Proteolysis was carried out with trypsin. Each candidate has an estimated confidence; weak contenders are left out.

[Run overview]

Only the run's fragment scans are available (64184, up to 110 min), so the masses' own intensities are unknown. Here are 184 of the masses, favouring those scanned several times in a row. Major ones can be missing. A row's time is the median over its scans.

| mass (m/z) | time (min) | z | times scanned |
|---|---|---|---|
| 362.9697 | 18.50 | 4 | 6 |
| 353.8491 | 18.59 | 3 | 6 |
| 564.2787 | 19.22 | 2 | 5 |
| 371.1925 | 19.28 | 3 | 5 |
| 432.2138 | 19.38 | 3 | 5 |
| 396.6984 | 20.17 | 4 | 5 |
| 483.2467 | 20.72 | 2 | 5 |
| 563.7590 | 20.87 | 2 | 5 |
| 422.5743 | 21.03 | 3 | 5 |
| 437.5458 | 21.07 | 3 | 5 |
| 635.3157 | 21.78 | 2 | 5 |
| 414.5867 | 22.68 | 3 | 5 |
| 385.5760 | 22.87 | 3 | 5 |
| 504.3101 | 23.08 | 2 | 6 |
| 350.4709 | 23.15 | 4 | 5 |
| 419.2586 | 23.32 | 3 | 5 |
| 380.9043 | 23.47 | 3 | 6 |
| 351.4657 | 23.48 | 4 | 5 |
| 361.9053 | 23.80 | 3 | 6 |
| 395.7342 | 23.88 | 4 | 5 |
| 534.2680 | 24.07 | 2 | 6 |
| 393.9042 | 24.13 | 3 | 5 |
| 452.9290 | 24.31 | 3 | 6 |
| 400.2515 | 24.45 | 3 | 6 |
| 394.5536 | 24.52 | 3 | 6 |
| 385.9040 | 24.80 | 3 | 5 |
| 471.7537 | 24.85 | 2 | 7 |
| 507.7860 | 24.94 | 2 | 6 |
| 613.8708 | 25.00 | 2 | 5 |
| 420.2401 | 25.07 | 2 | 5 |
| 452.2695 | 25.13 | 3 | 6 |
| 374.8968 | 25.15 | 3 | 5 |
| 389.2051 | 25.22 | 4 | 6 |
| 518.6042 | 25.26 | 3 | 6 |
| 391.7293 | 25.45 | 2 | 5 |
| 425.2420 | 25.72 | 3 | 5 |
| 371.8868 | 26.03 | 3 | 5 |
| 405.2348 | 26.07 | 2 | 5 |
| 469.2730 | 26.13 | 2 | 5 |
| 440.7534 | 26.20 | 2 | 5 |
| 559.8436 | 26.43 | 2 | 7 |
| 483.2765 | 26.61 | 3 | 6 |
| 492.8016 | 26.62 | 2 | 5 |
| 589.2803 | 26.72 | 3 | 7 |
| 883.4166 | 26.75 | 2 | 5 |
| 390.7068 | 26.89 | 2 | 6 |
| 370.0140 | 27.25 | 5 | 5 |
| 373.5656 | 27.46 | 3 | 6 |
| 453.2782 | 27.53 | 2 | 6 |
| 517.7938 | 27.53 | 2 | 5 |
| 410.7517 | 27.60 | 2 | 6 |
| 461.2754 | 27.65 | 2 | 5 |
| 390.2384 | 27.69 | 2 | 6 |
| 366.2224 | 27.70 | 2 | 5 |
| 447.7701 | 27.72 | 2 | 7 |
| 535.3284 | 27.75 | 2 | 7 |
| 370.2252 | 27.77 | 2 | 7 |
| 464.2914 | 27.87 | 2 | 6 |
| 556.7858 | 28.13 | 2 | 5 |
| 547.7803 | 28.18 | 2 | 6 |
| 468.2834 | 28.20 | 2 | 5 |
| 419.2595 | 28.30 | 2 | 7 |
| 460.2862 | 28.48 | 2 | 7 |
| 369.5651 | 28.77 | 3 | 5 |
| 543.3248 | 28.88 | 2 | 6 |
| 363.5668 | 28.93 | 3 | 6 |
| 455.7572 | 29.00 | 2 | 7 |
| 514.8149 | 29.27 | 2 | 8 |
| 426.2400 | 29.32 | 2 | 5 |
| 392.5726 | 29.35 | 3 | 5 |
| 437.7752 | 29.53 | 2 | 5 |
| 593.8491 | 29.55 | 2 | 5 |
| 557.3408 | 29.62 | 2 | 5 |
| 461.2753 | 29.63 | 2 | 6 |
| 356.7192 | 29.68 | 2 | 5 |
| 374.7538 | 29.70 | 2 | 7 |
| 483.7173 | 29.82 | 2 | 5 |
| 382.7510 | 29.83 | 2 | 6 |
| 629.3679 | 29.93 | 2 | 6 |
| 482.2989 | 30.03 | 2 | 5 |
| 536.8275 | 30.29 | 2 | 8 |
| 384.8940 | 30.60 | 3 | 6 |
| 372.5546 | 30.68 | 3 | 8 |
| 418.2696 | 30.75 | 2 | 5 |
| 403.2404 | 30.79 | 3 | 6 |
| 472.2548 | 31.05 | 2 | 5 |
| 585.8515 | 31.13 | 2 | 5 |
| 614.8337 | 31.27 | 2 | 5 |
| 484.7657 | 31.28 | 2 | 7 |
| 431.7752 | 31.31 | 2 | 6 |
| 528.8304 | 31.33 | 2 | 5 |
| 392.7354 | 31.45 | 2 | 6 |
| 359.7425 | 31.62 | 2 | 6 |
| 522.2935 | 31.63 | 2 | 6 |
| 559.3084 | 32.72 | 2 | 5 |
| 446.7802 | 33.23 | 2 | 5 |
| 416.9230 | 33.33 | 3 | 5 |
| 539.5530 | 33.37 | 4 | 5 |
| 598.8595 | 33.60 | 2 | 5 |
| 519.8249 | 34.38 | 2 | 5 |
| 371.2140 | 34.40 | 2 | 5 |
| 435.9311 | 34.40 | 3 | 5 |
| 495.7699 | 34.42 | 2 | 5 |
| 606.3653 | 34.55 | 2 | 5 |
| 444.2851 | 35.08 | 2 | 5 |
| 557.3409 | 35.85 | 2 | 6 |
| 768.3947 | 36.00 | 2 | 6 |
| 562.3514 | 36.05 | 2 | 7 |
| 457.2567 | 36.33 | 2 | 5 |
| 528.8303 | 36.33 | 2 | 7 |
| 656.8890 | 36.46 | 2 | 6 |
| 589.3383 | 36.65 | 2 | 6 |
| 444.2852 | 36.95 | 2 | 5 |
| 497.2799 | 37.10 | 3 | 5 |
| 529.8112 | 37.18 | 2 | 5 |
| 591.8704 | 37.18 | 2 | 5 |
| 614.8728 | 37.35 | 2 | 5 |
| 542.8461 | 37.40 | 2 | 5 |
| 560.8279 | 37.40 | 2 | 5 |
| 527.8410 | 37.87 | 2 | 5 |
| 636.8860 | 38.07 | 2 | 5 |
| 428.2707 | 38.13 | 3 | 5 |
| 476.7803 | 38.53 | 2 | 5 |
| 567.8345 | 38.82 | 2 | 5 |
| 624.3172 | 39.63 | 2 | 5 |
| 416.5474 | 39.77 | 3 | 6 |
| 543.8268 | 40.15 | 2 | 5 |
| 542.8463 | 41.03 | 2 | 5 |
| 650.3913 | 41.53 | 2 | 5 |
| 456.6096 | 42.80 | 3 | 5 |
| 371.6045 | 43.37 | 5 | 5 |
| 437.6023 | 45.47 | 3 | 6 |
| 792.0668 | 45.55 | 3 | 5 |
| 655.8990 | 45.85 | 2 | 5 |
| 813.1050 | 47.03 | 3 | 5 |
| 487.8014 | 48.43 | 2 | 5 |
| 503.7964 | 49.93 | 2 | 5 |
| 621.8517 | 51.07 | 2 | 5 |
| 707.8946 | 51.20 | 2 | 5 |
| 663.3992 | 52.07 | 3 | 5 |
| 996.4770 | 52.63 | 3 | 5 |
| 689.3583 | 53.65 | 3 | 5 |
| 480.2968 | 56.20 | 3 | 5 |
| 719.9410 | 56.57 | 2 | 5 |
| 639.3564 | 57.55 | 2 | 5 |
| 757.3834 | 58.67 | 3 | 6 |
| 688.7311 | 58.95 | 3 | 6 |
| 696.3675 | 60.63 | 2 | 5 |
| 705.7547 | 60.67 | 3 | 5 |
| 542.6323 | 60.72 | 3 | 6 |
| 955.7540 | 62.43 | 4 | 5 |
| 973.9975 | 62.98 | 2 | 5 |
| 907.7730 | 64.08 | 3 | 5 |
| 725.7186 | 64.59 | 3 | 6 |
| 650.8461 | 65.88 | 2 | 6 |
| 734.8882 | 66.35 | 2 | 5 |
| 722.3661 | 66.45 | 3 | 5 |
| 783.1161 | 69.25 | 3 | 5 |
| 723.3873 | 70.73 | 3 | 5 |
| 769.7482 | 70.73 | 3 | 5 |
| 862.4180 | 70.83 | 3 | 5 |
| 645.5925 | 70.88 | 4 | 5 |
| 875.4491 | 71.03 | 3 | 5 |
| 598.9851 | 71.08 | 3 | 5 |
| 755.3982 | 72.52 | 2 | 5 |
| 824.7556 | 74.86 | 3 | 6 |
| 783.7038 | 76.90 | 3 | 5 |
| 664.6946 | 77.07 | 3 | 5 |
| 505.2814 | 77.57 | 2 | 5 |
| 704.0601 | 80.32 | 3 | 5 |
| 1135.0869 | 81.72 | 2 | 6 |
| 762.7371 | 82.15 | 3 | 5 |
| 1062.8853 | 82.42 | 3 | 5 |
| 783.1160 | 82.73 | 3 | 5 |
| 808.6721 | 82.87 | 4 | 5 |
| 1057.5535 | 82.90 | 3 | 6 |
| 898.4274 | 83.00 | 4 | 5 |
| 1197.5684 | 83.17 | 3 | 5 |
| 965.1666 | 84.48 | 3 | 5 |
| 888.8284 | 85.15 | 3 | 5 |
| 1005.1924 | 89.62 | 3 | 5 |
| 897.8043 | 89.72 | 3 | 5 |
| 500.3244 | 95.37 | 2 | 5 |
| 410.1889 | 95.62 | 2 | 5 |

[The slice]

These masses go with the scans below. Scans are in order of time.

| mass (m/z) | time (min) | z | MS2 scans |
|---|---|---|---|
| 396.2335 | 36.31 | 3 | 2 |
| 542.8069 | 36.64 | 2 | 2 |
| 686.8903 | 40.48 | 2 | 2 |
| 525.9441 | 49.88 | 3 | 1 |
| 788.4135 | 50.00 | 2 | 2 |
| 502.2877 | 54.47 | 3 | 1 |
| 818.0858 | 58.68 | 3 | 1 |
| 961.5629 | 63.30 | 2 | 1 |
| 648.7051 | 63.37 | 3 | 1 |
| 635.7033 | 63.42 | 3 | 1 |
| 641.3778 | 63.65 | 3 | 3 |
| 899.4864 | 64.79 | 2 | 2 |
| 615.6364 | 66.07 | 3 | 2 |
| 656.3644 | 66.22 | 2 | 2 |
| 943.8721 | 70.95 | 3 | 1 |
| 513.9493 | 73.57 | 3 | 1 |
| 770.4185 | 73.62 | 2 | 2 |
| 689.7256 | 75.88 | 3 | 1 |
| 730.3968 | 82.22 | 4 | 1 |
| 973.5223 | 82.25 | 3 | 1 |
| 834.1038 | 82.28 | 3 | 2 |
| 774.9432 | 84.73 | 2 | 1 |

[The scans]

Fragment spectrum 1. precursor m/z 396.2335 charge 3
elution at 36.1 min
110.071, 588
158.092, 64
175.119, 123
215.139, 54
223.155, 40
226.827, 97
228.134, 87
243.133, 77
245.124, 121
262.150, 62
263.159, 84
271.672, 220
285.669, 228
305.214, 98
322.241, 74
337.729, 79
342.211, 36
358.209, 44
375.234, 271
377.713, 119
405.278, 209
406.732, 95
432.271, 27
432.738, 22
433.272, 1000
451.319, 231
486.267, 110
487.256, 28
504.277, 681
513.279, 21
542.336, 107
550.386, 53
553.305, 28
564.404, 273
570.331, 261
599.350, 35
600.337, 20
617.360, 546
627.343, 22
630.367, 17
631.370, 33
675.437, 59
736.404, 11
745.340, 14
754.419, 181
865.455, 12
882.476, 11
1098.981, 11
Assignments: 175.12: y1, 262.15: y2, 375.23: y3, 504.28: y4, 617.36: y5, 754.42: y6, 377.71: y6++, 433.27: b1, 570.33: b2, 285.67: b2++, 342.21: b3++, 406.73: b4++, 158.09: y1-NH3, 245.12: y2-NH3, 358.21: y3-NH3, 486.27: y4-H2O, 599.35: y5-H2O, 600.34: y5-NH3, 736.40: y6-H2O, 553.31: b2-NH3, 405.28: a1, 542.34: a2, 215.14: internal LE-CO, 243.13: internal LE, 110.07: imm H, 305.21: tag ion
Candidate: (+304.21)-QHLELSR (high, 99%)

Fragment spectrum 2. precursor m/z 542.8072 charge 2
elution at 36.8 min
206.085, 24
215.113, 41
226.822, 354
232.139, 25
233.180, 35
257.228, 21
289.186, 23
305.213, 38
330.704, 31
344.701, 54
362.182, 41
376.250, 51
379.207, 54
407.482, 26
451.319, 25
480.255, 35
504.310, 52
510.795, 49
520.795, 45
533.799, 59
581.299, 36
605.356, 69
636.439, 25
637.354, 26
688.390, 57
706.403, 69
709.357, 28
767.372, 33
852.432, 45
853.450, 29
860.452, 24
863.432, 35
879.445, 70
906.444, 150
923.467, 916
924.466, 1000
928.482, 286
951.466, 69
Assignments: 232.14: y2, 379.21: y3, 480.26: y4, 581.30: y5, 709.36: y6, 376.25: b1, 504.31: b2, 605.36: b3, 706.40: b4, 215.11: y2-NH3, 362.18: y3-NH3, 688.39: b4-H2O, 533.80: prec-H2O++, 305.21: tag ion
Candidate: (+304.21)-AQTTFGR (high, 99%)

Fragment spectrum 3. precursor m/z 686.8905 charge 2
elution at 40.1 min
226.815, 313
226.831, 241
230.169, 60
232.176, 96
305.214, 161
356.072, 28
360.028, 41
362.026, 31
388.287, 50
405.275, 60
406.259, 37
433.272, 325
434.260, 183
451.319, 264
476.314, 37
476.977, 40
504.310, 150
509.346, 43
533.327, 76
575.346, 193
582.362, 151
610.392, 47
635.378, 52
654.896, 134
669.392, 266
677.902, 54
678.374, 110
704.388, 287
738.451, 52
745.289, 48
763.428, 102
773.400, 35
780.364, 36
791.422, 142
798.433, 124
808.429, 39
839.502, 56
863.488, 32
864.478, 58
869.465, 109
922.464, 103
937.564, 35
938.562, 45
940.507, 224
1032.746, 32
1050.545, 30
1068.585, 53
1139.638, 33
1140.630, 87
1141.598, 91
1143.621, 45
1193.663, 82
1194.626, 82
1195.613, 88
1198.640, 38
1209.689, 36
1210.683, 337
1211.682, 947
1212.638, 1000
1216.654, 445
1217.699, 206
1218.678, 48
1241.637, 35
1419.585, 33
Assignments: 451.32: y1, 582.36: y2, 669.39: y3, 798.43: y4, 869.47: y5, 940.51: y6, 433.27: b1, 504.31: b2, 575.35: b3, 704.39: b4, 791.42: b5, 922.46: b6, 405.28: a1, 476.31: a2, 763.43: a5, 678.37: prec-NH3++, 305.21: tag ion
Candidate: (+304.21)-QAAESMK(+304.21) (fairly high, 90%)

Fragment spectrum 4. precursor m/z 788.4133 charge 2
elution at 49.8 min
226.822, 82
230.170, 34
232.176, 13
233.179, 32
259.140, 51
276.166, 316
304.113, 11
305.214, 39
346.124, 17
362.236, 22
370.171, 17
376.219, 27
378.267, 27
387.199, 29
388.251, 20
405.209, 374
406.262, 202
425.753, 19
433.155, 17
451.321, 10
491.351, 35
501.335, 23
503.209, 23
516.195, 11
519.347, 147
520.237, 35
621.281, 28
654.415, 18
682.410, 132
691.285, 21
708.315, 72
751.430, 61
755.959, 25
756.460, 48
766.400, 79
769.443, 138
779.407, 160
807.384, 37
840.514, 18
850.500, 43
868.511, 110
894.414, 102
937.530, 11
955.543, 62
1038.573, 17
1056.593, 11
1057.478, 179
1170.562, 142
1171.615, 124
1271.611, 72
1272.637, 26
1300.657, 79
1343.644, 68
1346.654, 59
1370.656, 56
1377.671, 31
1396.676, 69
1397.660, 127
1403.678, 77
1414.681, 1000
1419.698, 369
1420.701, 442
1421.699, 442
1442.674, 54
Assignments: 276.17: y2, 405.21: y3, 520.24: y4, 621.28: y5, 708.32: y6, 807.38: y7, 894.41: y8, 1057.48: y9, 1170.56: y10, 406.26: b1, 519.35: b2, 682.41: b3, 769.44: b4, 868.51: b5, 955.54: b6, 1056.59: b7, 1171.62: b8, 1300.66: b9, 259.14: y2-NH3, 387.20: y3-H2O, 503.21: y4-NH3, 691.29: y6-NH3, 501.34: b2-H2O, 751.43: b4-H2O, 850.50: b5-H2O, 937.53: b6-H2O, 1038.57: b7-H2O, 378.27: a1, 491.35: a2, 654.42: a3, 840.51: a5, 779.41: prec-H2O++, 304.11: internal STD, 346.12: internal TDE, 433.16: internal STDE, 305.21: tag ion
Candidate: (+304.21)-TIYSVSTDETR (high, 99%)

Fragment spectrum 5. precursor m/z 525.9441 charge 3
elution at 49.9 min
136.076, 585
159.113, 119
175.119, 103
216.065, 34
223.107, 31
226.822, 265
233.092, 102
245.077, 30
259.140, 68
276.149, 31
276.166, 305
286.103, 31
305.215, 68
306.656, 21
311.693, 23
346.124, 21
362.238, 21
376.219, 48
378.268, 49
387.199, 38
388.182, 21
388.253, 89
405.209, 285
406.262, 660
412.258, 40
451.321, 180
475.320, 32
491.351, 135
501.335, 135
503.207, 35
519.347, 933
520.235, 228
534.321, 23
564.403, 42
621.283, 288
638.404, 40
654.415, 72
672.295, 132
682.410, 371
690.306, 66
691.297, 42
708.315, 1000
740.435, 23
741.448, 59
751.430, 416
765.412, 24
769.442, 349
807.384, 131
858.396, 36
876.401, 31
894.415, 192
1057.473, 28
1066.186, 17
Same neutral mass as scan 4, in a different charge state and at about the same time. Shared peaks include that scan's y2, y3, y4, y5, y6, y7, y8 and y9.
Assignments: 175.12: y1, 276.17: y2, 405.21: y3, 520.24: y4, 621.28: y5, 708.32: y6, 807.38: y7, 894.42: y8, 1057.47: y9, 406.26: b1, 519.35: b2, 682.41: b3, 769.44: b4, 259.14: y2-NH3, 387.20: y3-H2O, 388.18: y3-NH3, 503.21: y4-NH3, 690.31: y6-H2O, 876.40: y8-H2O, 501.34: b2-H2O, 751.43: b4-H2O, 378.27: a1, 491.35: a2, 654.42: a3, 741.45: a4, 245.08: internal DE, 346.12: internal TDE, 136.08: imm Y, 305.22: tag ion
Candidate: (+304.21)-TIYSVSTDETR (high, 99%)

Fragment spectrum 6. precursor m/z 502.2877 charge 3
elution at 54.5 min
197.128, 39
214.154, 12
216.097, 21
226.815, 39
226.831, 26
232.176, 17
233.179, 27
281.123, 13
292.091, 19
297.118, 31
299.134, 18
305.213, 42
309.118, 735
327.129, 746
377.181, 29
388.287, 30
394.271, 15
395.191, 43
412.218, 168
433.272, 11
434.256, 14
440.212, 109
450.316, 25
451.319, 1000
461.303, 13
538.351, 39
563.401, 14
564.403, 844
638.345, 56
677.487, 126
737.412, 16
Assignments: 451.32: y1, 538.35: y2, 434.26: b1, 638.35: b3, 737.41: b4, 305.21: tag ion
Candidate: (+304.21)-EFGVTESK(+304.21) (high, 99%)

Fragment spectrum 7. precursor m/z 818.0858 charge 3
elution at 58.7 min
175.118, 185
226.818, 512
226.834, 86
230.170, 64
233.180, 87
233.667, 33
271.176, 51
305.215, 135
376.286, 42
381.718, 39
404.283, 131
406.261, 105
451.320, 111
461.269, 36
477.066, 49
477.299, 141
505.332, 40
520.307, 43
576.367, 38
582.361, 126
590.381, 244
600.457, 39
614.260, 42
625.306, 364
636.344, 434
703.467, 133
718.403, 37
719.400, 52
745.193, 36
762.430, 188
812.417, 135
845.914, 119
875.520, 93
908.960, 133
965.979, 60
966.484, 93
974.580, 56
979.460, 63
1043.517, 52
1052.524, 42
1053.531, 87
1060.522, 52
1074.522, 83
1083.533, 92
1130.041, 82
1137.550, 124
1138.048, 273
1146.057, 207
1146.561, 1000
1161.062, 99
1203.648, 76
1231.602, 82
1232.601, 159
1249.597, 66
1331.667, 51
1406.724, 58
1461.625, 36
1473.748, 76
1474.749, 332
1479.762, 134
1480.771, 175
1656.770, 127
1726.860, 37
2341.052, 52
Assignments: 175.12: y1, 636.34: y5, 979.46: y8, 1249.60: y10, 625.31: y10++, 845.91: y14++, 520.31: b3, 762.43: b5, 875.52: b6, 974.58: b7, 1203.65: b9, 908.96: b14++, 965.98: b15++, 271.18: y2-NH3, 1231.60: y10-H2O, 1461.63: y12-NH3, 1074.52: b17-NH3++, 812.42: prec-NH3+++, 305.22: tag ion, 966.48: b15++ isotope
Candidate: (+304.21)-GGTLELVNDNRNNDNYALR (high, 99%)

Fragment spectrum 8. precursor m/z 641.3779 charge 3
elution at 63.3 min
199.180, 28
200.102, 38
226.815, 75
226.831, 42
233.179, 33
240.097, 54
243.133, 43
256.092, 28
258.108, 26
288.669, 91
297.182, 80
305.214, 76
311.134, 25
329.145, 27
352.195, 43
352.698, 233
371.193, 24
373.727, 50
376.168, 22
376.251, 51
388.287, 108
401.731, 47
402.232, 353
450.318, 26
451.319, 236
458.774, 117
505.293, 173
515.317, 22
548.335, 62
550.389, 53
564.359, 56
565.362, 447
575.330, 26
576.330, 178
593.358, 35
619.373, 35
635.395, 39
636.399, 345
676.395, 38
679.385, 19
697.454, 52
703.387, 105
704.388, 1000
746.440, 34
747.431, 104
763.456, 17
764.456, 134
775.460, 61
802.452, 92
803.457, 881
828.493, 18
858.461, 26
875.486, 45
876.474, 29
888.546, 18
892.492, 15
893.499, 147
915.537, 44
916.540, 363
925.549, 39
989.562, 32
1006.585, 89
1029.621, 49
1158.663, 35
Assignments: 451.32: y1, 565.36: y2, 636.40: y3, 764.46: y4, 893.50: y5, 1006.59: y6, 376.25: b1, 505.29: b2, 576.33: b3, 704.39: b4, 803.46: b5, 916.54: b6, 1029.62: b7, 1158.66: b8, 619.37: y3-NH3, 747.43: y4-NH3, 875.49: y5-H2O, 876.47: y5-NH3, 989.56: y6-NH3, 548.34: a3, 676.40: a4, 775.46: a5, 888.55: a6, 200.10: internal AQ, 240.10: internal EQ-H2O, 243.13: internal IE, 258.11: internal EQ, 311.13: internal EAQ-H2O, 329.15: internal EAQ, 371.19: internal IEQ, 305.21: tag ion
Candidate: (+304.21)-AEAQVIIEQANK(+304.21) (high, 99%)

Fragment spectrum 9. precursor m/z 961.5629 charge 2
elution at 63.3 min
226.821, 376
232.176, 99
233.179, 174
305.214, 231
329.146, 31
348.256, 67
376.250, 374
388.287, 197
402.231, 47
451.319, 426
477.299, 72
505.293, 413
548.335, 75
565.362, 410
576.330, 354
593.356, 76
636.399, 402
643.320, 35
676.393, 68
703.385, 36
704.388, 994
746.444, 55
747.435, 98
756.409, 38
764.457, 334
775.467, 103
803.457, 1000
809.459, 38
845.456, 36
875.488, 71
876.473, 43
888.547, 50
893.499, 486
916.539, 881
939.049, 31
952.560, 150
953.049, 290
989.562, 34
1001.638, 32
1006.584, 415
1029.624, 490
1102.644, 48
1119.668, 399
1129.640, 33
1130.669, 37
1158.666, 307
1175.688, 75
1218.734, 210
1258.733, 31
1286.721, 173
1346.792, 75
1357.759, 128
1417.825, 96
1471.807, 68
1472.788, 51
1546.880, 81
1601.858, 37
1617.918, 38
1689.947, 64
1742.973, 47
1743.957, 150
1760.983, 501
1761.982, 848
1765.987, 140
The same neutral mass as scan 8, in a different charge state and at about the same time. The peaks in common include scan 8's b7, b8, y1, y2, y3, y4, y5 and y6.
Assignments: 451.32: y1, 565.36: y2, 636.40: y3, 764.46: y4, 893.50: y5, 1006.58: y6, 1119.67: y7, 1218.73: y8, 1346.79: y9, 1417.83: y10, 1546.88: y11, 376.25: b1, 505.29: b2, 576.33: b3, 704.39: b4, 803.46: b5, 916.54: b6, 1029.62: b7, 1158.67: b8, 1286.72: b9, 1357.76: b10, 1471.81: b11, 746.44: y4-H2O, 747.44: y4-NH3, 875.49: y5-H2O, 876.47: y5-NH3, 989.56: y6-NH3, 1102.64: y7-NH3, 348.26: a1, 477.30: a2, 548.34: a3, 676.39: a4, 775.47: a5, 888.55: a6, 1130.67: a8, 1258.73: a9, 952.56: prec-H2O++, 953.05: prec-NH3++, 329.15: internal EAQ, 305.21: tag ion
Candidate: (+304.21)-AEAQVIIEQANK(+304.21) (high, 99%)

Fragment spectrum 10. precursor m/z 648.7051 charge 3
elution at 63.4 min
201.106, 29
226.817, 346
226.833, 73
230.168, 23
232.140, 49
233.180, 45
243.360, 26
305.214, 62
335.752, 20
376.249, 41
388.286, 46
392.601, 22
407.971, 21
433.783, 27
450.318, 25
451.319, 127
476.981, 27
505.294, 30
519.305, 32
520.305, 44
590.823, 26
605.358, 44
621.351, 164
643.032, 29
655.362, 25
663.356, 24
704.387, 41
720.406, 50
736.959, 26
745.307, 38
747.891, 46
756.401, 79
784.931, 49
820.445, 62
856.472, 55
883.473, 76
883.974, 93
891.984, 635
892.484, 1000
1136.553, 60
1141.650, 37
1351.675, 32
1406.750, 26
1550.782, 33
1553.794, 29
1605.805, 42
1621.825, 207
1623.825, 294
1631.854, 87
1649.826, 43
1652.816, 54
Assignments: 451.32: y1, 1141.65: y7, 720.41: y10++, 784.93: y11++, 376.25: b1, 505.29: b2, 704.39: b4, 643.03: prec-NH3+++, 305.21: tag ion
Candidate: (+304.21)-AEAQVIIEQANK(+304.21), carrying a sodium ion in place of a proton (+21.982 Da) at an undetermined site (low, 40%); something unlisted (low, 60%)

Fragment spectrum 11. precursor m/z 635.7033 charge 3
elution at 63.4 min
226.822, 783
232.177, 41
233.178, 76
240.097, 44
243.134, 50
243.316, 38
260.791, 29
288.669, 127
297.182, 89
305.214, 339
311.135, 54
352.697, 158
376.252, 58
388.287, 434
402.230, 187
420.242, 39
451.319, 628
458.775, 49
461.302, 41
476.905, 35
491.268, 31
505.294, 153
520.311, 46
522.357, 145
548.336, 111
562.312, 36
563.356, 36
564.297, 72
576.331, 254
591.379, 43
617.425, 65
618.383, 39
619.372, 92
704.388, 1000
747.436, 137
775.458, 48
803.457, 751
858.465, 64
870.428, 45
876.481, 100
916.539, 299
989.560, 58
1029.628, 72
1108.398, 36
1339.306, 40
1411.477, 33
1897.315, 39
Relative to scan 9, this peptide measures about 17.02 Da lighter. Shared peaks include that scan's b1, b2, b3, b4, b5, b6, b7 and y1. Shifted by that mass: scan 9's y2 to 548.34, y3 to 619.37, y4 to 747.44, y5 to 876.48, y6 to 989.56.
Assignments: 451.32: y1, 548.34: y2, 619.37: y3, 747.44: y4, 876.48: y5, 989.56: y6, 376.25: b1, 505.29: b2, 576.33: b3, 704.39: b4, 803.46: b5, 916.54: b6, 1029.63: b7, 858.47: y5-H2O, 775.46: a5, 243.13: internal IE, 305.21: tag ion
Candidate: (+304.21)-AEAQVIIEQAN(-17.03)K(+304.21) (medium, 65%); (+304.21)-AEAQVIIEQ(-17.03)ANK(+304.21) (very low, 5%); something unlisted (very low, 30%)
The doubt is over which residue is modified.

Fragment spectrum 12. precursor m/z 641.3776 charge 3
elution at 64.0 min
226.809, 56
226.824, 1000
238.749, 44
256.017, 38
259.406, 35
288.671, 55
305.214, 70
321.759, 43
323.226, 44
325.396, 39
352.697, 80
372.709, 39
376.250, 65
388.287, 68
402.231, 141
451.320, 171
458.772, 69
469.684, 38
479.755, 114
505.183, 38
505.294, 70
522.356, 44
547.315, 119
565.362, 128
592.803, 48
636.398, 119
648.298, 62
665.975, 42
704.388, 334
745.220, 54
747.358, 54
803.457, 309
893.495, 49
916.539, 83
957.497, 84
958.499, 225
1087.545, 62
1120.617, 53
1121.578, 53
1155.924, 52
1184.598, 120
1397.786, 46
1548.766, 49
The same neutral mass as scan 9, in a different charge state. The peaks in common include scan 9's b2, b4, b5, b6, y1, y2, y3 and y5.
Assignments: 451.32: y1, 565.36: y2, 636.40: y3, 893.50: y5, 376.25: b1, 505.29: b2, 704.39: b4, 803.46: b5, 916.54: b6, 305.21: tag ion
Candidate: (+304.21)-AEAQVIIEQANK(+304.21) (high, 99%)

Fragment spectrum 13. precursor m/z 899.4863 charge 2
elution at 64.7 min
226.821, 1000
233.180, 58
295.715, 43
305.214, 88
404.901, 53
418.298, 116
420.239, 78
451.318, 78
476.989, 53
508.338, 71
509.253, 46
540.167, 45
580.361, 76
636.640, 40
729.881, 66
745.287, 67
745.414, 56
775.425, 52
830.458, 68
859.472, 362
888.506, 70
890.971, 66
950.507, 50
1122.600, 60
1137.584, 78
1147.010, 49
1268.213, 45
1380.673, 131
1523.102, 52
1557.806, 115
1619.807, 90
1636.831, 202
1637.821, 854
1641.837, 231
Assignments: 1137.58: y10, 1380.67: y12, 418.30: b1, 775.43: b4, 888.51: b5, 1122.60: b7, 890.97: prec-NH3++, 305.21: tag ion
Candidate: (+304.21)-INENLYASTALER (fairly high, 90%)

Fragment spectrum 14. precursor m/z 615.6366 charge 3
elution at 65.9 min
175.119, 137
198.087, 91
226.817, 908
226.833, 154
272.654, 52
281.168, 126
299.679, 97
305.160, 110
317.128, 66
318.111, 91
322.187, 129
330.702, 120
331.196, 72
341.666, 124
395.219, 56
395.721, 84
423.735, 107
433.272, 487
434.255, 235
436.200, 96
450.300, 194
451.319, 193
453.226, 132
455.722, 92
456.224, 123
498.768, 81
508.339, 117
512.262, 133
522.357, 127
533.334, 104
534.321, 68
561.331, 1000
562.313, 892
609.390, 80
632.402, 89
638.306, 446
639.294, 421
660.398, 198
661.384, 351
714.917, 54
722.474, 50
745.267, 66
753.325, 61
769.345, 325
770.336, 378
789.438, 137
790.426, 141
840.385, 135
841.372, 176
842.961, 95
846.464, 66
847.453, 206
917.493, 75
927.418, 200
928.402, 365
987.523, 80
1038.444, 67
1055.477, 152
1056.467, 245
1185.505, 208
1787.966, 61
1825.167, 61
Assignments: 175.12: y1, 322.19: y2, 453.23: y3, 639.29: y5, 770.34: y6, 841.37: y7, 928.40: y8, 1056.47: y10, 1185.51: y11, 433.27: b1, 561.33: b2, 660.40: b3, 789.44: b4, 846.46: b5, 917.49: b6, 305.16: y2-NH3, 436.20: y3-NH3, 1038.44: y10-H2O, 533.33: a2, 632.40: a3, 318.11: internal MGQ(+0.98)
Candidate: (+304.21)-QQVEGASAMGQ(+0.98)MFR (fairly high, 95%)

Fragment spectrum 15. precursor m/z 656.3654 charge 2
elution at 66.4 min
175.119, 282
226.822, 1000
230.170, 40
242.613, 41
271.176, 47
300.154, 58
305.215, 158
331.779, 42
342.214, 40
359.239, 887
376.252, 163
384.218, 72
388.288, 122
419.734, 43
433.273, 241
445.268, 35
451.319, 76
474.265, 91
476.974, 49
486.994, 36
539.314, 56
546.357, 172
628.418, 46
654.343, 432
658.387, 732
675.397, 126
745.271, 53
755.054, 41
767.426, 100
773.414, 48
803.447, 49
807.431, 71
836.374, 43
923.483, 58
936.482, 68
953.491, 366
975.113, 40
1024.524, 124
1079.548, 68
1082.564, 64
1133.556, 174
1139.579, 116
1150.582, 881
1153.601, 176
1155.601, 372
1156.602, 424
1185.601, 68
Assignments: 175.12: y1, 359.24: y3, 474.27: y4, 658.39: y6, 773.41: y7, 936.48: y8, 376.25: b1, 539.31: b2, 654.34: b3, 767.43: b4, 953.49: b6, 1024.52: b7, 271.18: y2-NH3, 342.21: y3-NH3, 300.15: internal DLA, 305.22: tag ion
Candidate: (+304.21)-AYDLADAIR (high, 99%)

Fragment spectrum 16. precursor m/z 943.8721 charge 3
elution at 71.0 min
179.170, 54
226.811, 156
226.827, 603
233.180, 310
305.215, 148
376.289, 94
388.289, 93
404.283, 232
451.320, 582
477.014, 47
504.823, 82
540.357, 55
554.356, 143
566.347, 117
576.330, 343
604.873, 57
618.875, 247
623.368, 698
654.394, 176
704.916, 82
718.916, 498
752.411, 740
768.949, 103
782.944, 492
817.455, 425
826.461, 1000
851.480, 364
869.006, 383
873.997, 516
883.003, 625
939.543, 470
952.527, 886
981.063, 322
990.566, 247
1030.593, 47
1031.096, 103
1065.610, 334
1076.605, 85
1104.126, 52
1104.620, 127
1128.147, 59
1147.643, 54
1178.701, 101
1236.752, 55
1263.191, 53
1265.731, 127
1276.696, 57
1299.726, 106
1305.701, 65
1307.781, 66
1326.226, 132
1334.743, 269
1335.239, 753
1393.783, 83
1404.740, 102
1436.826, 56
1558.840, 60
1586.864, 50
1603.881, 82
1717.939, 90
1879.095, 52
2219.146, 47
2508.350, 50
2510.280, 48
Assignments: 451.32: y1, 566.35: y2, 623.37: y3, 752.41: y4, 851.48: y5, 952.53: y6, 1065.61: y7, 1178.70: y8, 1265.73: y9, 1393.78: y10, 404.28: b1, 576.33: b3, 504.82: b4++, 554.36: b5++, 1236.75: b6, 618.88: b6++, 1307.78: b7, 654.39: b7++, 1436.83: b8, 718.92: b8++, 782.94: b9++, 826.46: b10++, 883.00: b11++, 939.54: b12++, 1104.13: b15++, 817.46: b10-H2O++, 874.00: b11-H2O++, 981.06: b13-H2O++, 1030.59: b14-H2O++, 1031.10: b14-NH3++, 376.29: a1, 305.22: tag ion, 1104.62: b15++ isotope
Candidate: (+304.21)-VGDK(+304.21)VEAEQSLITVEGDK(+304.21) (high, 99%)

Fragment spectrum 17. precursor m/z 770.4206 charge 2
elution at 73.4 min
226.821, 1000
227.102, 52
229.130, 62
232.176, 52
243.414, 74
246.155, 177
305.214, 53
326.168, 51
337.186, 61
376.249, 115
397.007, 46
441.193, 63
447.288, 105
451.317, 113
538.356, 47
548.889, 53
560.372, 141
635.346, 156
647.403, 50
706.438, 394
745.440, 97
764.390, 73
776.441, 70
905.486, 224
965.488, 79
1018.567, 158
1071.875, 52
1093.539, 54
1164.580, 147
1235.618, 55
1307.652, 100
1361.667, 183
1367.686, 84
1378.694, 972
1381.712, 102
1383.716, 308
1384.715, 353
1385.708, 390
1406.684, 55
Assignments: 246.16: y2, 635.35: y5, 764.39: y6, 1093.54: y9, 1164.58: y10, 376.25: b1, 447.29: b2, 560.37: b3, 647.40: b4, 776.44: b5, 905.49: b6, 1018.57: b7, 229.13: y2-NH3, 305.21: tag ion
Candidate: (+304.21)-AALSEELFQ(+0.98)AR (high, 98%)

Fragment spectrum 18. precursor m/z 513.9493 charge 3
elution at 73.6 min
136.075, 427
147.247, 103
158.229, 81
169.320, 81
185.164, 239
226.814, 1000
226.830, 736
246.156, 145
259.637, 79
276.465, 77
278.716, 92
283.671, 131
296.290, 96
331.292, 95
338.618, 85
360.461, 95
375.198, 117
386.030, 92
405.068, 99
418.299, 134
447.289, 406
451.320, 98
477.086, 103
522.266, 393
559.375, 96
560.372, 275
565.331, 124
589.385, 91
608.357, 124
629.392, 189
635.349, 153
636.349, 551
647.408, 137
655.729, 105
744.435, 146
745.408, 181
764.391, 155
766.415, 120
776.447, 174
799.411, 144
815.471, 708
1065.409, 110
Same neutral mass as scan 17, in a different charge state and at about the same time. Shared peaks include that scan's b2, b3, b4, b5, y2, y5 and y6.
Assignments: 246.16: y2, 375.20: y3, 522.27: y4, 635.35: y5, 764.39: y6, 447.29: b2, 560.37: b3, 647.41: b4, 776.45: b5, 629.39: b4-H2O
Candidate: (+304.21)-AALSEELFQ(+0.98)AR (high, 99%)

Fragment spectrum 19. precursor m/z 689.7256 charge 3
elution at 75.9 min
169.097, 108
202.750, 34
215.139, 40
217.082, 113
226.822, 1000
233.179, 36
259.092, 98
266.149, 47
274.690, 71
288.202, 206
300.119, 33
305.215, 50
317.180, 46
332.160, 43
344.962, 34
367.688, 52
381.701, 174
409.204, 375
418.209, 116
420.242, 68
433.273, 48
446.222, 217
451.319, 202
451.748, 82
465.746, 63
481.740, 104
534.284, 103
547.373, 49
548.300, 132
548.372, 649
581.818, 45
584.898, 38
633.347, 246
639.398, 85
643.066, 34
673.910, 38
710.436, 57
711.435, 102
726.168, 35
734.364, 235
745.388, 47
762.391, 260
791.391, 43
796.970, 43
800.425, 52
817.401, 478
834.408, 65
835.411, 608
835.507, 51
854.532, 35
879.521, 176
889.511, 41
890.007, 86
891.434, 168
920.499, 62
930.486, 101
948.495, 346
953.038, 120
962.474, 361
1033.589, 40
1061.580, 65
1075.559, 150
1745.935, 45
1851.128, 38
Assignments: 451.32: y1, 548.37: y2, 274.69: y2++, 711.44: y3, 879.52: y5, 534.28: b3, 633.35: b4, 762.39: b5, 891.43: b6, 962.47: b7, 1075.56: b8, 332.16: internal PAY, 305.22: tag ion
Candidate: (+304.21)-GGDVEQ(+0.98)ALLPAYPK(+304.21) (high, 99%)

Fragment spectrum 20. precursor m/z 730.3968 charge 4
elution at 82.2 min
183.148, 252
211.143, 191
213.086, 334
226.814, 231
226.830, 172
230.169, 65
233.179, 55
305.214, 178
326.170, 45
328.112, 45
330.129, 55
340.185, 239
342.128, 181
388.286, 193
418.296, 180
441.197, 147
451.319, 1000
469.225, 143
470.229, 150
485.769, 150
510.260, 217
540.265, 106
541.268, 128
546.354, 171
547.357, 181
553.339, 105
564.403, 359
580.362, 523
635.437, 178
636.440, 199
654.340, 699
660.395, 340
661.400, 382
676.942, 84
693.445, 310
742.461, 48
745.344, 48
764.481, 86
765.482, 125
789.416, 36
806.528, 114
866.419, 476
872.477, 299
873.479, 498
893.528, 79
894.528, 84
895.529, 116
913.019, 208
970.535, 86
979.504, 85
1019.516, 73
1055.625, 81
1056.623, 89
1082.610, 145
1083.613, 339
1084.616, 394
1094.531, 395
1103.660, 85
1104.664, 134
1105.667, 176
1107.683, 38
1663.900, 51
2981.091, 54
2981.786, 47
Assignments: 451.32: y1, 580.36: y2, 693.45: y3, 806.53: y4, 676.94: y6++, 742.46: y7++, 913.02: y10++, 970.54: y11++, 654.34: b3, 866.42: b5, 979.50: b6, 1094.53: b7, 326.17: internal PDL, 328.11: internal DPD, 342.13: internal PDE, 441.20: internal DPDL, 1019.52: internal PDEMNK(+304.21), 305.21: tag ion
Candidate: (+304.21)-FSDPDLDPDEMNK(+304.21)LIEK(+304.21) (high, 99%)
Probably co-isolated: (+304.21)-IQNPDPLPLEEAIK(+304.21) (3+, m/z 729.10): 546.35: b2, 564.40: y2, 635.44: y3, 660.40: b3, 764.48: y4, 872.48: b5, 893.53: y5, 1082.61: b7, 1103.66: y7

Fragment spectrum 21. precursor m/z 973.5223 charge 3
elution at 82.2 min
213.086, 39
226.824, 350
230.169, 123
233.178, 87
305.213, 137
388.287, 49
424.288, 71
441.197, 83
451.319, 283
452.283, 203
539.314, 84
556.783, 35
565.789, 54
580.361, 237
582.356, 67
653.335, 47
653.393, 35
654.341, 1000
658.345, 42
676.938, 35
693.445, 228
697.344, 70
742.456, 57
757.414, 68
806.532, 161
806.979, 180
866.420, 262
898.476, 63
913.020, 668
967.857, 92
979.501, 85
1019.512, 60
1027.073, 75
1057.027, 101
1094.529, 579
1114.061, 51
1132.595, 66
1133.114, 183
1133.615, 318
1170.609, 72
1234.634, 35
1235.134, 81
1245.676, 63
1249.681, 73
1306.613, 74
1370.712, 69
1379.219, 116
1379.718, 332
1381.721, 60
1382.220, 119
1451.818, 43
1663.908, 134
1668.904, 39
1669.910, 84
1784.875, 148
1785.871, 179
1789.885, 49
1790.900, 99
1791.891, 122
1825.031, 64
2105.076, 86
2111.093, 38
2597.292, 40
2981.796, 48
Same neutral mass as scan 20, at another charge and at about the same time. Shared peaks include scan 20's b7, y1, y2, y3, y4, y6++, y7++ and y10++.
Assignments: 451.32: y1, 580.36: y2, 693.45: y3, 806.53: y4, 676.94: y6++, 742.46: y7++, 806.98: y8++, 1825.03: y10, 913.02: y10++, 1027.07: y12++, 1133.11: y14++, 452.28: b1, 539.31: b2, 654.34: b3, 866.42: b5, 979.50: b6, 1094.53: b7, 1306.61: b9, 1057.03: b13++, 1234.63: b16++, 424.29: a1, 967.86: prec-NH3+++, 213.09: internal DP, 441.20: internal DPDL, 1019.51: internal PDEMNK(+304.21), 305.21: tag ion, 1133.62: y14++ isotope, 1235.13: b16++ isotope
Candidate: (+304.21)-FSDPDLDPDEMNK(+304.21)LIEK(+304.21) (high, 99%)

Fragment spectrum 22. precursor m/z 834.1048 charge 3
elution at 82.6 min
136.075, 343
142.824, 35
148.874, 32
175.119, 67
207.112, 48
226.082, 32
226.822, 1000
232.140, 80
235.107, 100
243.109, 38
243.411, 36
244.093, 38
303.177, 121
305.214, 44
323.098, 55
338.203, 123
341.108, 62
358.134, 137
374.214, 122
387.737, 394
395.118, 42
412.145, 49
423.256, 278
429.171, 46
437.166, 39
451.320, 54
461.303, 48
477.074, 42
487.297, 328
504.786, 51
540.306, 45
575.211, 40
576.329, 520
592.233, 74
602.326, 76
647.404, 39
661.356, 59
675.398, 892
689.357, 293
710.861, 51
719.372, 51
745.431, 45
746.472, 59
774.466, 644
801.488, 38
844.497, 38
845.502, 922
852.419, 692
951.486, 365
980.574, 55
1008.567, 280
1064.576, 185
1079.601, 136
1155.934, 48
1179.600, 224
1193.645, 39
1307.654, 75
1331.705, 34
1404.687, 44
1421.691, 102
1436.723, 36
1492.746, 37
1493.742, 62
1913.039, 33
Assignments: 175.12: y1, 232.14: y2, 303.18: y3, 374.21: y4, 487.30: y5, 602.33: y6, 689.36: y7, 852.42: y8, 951.49: y9, 1064.58: y10, 1179.60: y11, 1307.65: y12, 1421.69: y13, 1492.75: y14, 461.30: b2, 576.33: b3, 675.40: b4, 774.47: b5, 845.50: b6, 1008.57: b7, 1079.60: b8, 1193.65: b9, 1436.72: b11, 647.40: a4, 746.47: a5, 980.57: a7, 207.11: internal AY-CO, 235.11: internal AY, 243.11: internal NQ, 244.09: internal QD, 358.13: internal NQD, 429.17: internal ANQD, 136.08: imm Y, 305.21: tag ion, 1493.74: y14 isotope
Candidate: (+304.21)-GVDVVAYANQDLVYSDLAAGR (high, 99%)

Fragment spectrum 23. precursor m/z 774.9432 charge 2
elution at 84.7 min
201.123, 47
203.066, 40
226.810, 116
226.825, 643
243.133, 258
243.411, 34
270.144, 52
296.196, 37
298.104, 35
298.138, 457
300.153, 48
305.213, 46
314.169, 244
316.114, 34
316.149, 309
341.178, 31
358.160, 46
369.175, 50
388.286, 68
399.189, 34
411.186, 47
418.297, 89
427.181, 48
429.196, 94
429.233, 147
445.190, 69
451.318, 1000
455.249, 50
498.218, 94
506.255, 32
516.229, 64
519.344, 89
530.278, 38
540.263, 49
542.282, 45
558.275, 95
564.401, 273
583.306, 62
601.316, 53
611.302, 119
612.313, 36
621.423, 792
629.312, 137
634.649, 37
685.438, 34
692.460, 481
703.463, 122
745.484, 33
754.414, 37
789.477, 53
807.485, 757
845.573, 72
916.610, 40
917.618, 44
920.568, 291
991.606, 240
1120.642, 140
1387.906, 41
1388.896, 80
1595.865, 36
Assignments: 451.32: y1, 564.40: y2, 621.42: y3, 692.46: y4, 807.49: y5, 920.57: y6, 991.61: y7, 1120.64: y8, 203.07: b2, 316.15: b3, 429.23: b4, 558.28: b5, 629.31: b6, 789.48: y5-H2O, 298.14: b3-H2O, 540.26: b5-H2O, 611.30: b6-H2O, 530.28: a5, 601.32: a6, 201.12: internal SI, 243.13: internal LE, 300.15: internal AID, 314.17: internal LEA, 429.20: internal EAID, 305.21: tag ion
Candidate: DSILEAIDAGIK(+304.21) (high, 99%)

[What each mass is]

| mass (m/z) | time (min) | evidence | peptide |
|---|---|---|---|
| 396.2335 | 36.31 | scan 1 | (+304.21)-QHLELSR |
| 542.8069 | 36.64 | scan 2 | (+304.21)-AQTTFGR |
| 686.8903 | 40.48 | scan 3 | (+304.21)-QAAESMK(+304.21) |
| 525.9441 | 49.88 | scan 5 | (+304.21)-TIYSVSTDETR |
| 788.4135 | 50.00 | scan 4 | (+304.21)-TIYSVSTDETR |
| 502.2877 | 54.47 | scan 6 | (+304.21)-EFGVTESK(+304.21) |
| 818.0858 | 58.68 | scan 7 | (+304.21)-GGTLELVNDNRNNDNYALR |
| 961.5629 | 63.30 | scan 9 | (+304.21)-AEAQVIIEQANK(+304.21) |
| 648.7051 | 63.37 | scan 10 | (+304.21)-AEAQVIIEQANK(+304.21) and a sodium ion in place of a proton (+21.982 Da), position not fixed by the fragments (only a guess) |
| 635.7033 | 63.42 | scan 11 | (+304.21)-AEAQVIIEQAN(-17.03)K(+304.21) (uncertain) |
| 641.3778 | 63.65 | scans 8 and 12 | (+304.21)-AEAQVIIEQANK(+304.21) |
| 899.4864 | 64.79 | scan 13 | (+304.21)-INENLYASTALER |
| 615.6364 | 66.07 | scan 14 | (+304.21)-QQVEGASAMGQ(+0.98)MFR |
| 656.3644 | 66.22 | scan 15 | (+304.21)-AYDLADAIR |
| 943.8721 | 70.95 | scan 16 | (+304.21)-VGDK(+304.21)VEAEQSLITVEGDK(+304.21) |
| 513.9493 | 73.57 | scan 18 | (+304.21)-AALSEELFQ(+0.98)AR |
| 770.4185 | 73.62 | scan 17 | (+304.21)-AALSEELFQ(+0.98)AR |
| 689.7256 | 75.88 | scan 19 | (+304.21)-GGDVEQ(+0.98)ALLPAYPK(+304.21) |
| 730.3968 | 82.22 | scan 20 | (+304.21)-FSDPDLDPDEMNK(+304.21)LIEK(+304.21) |
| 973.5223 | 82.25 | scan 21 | (+304.21)-FSDPDLDPDEMNK(+304.21)LIEK(+304.21) |
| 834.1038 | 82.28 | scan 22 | (+304.21)-GVDVVAYANQDLVYSDLAAGR |
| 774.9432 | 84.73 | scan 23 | DSILEAIDAGIK(+304.21) |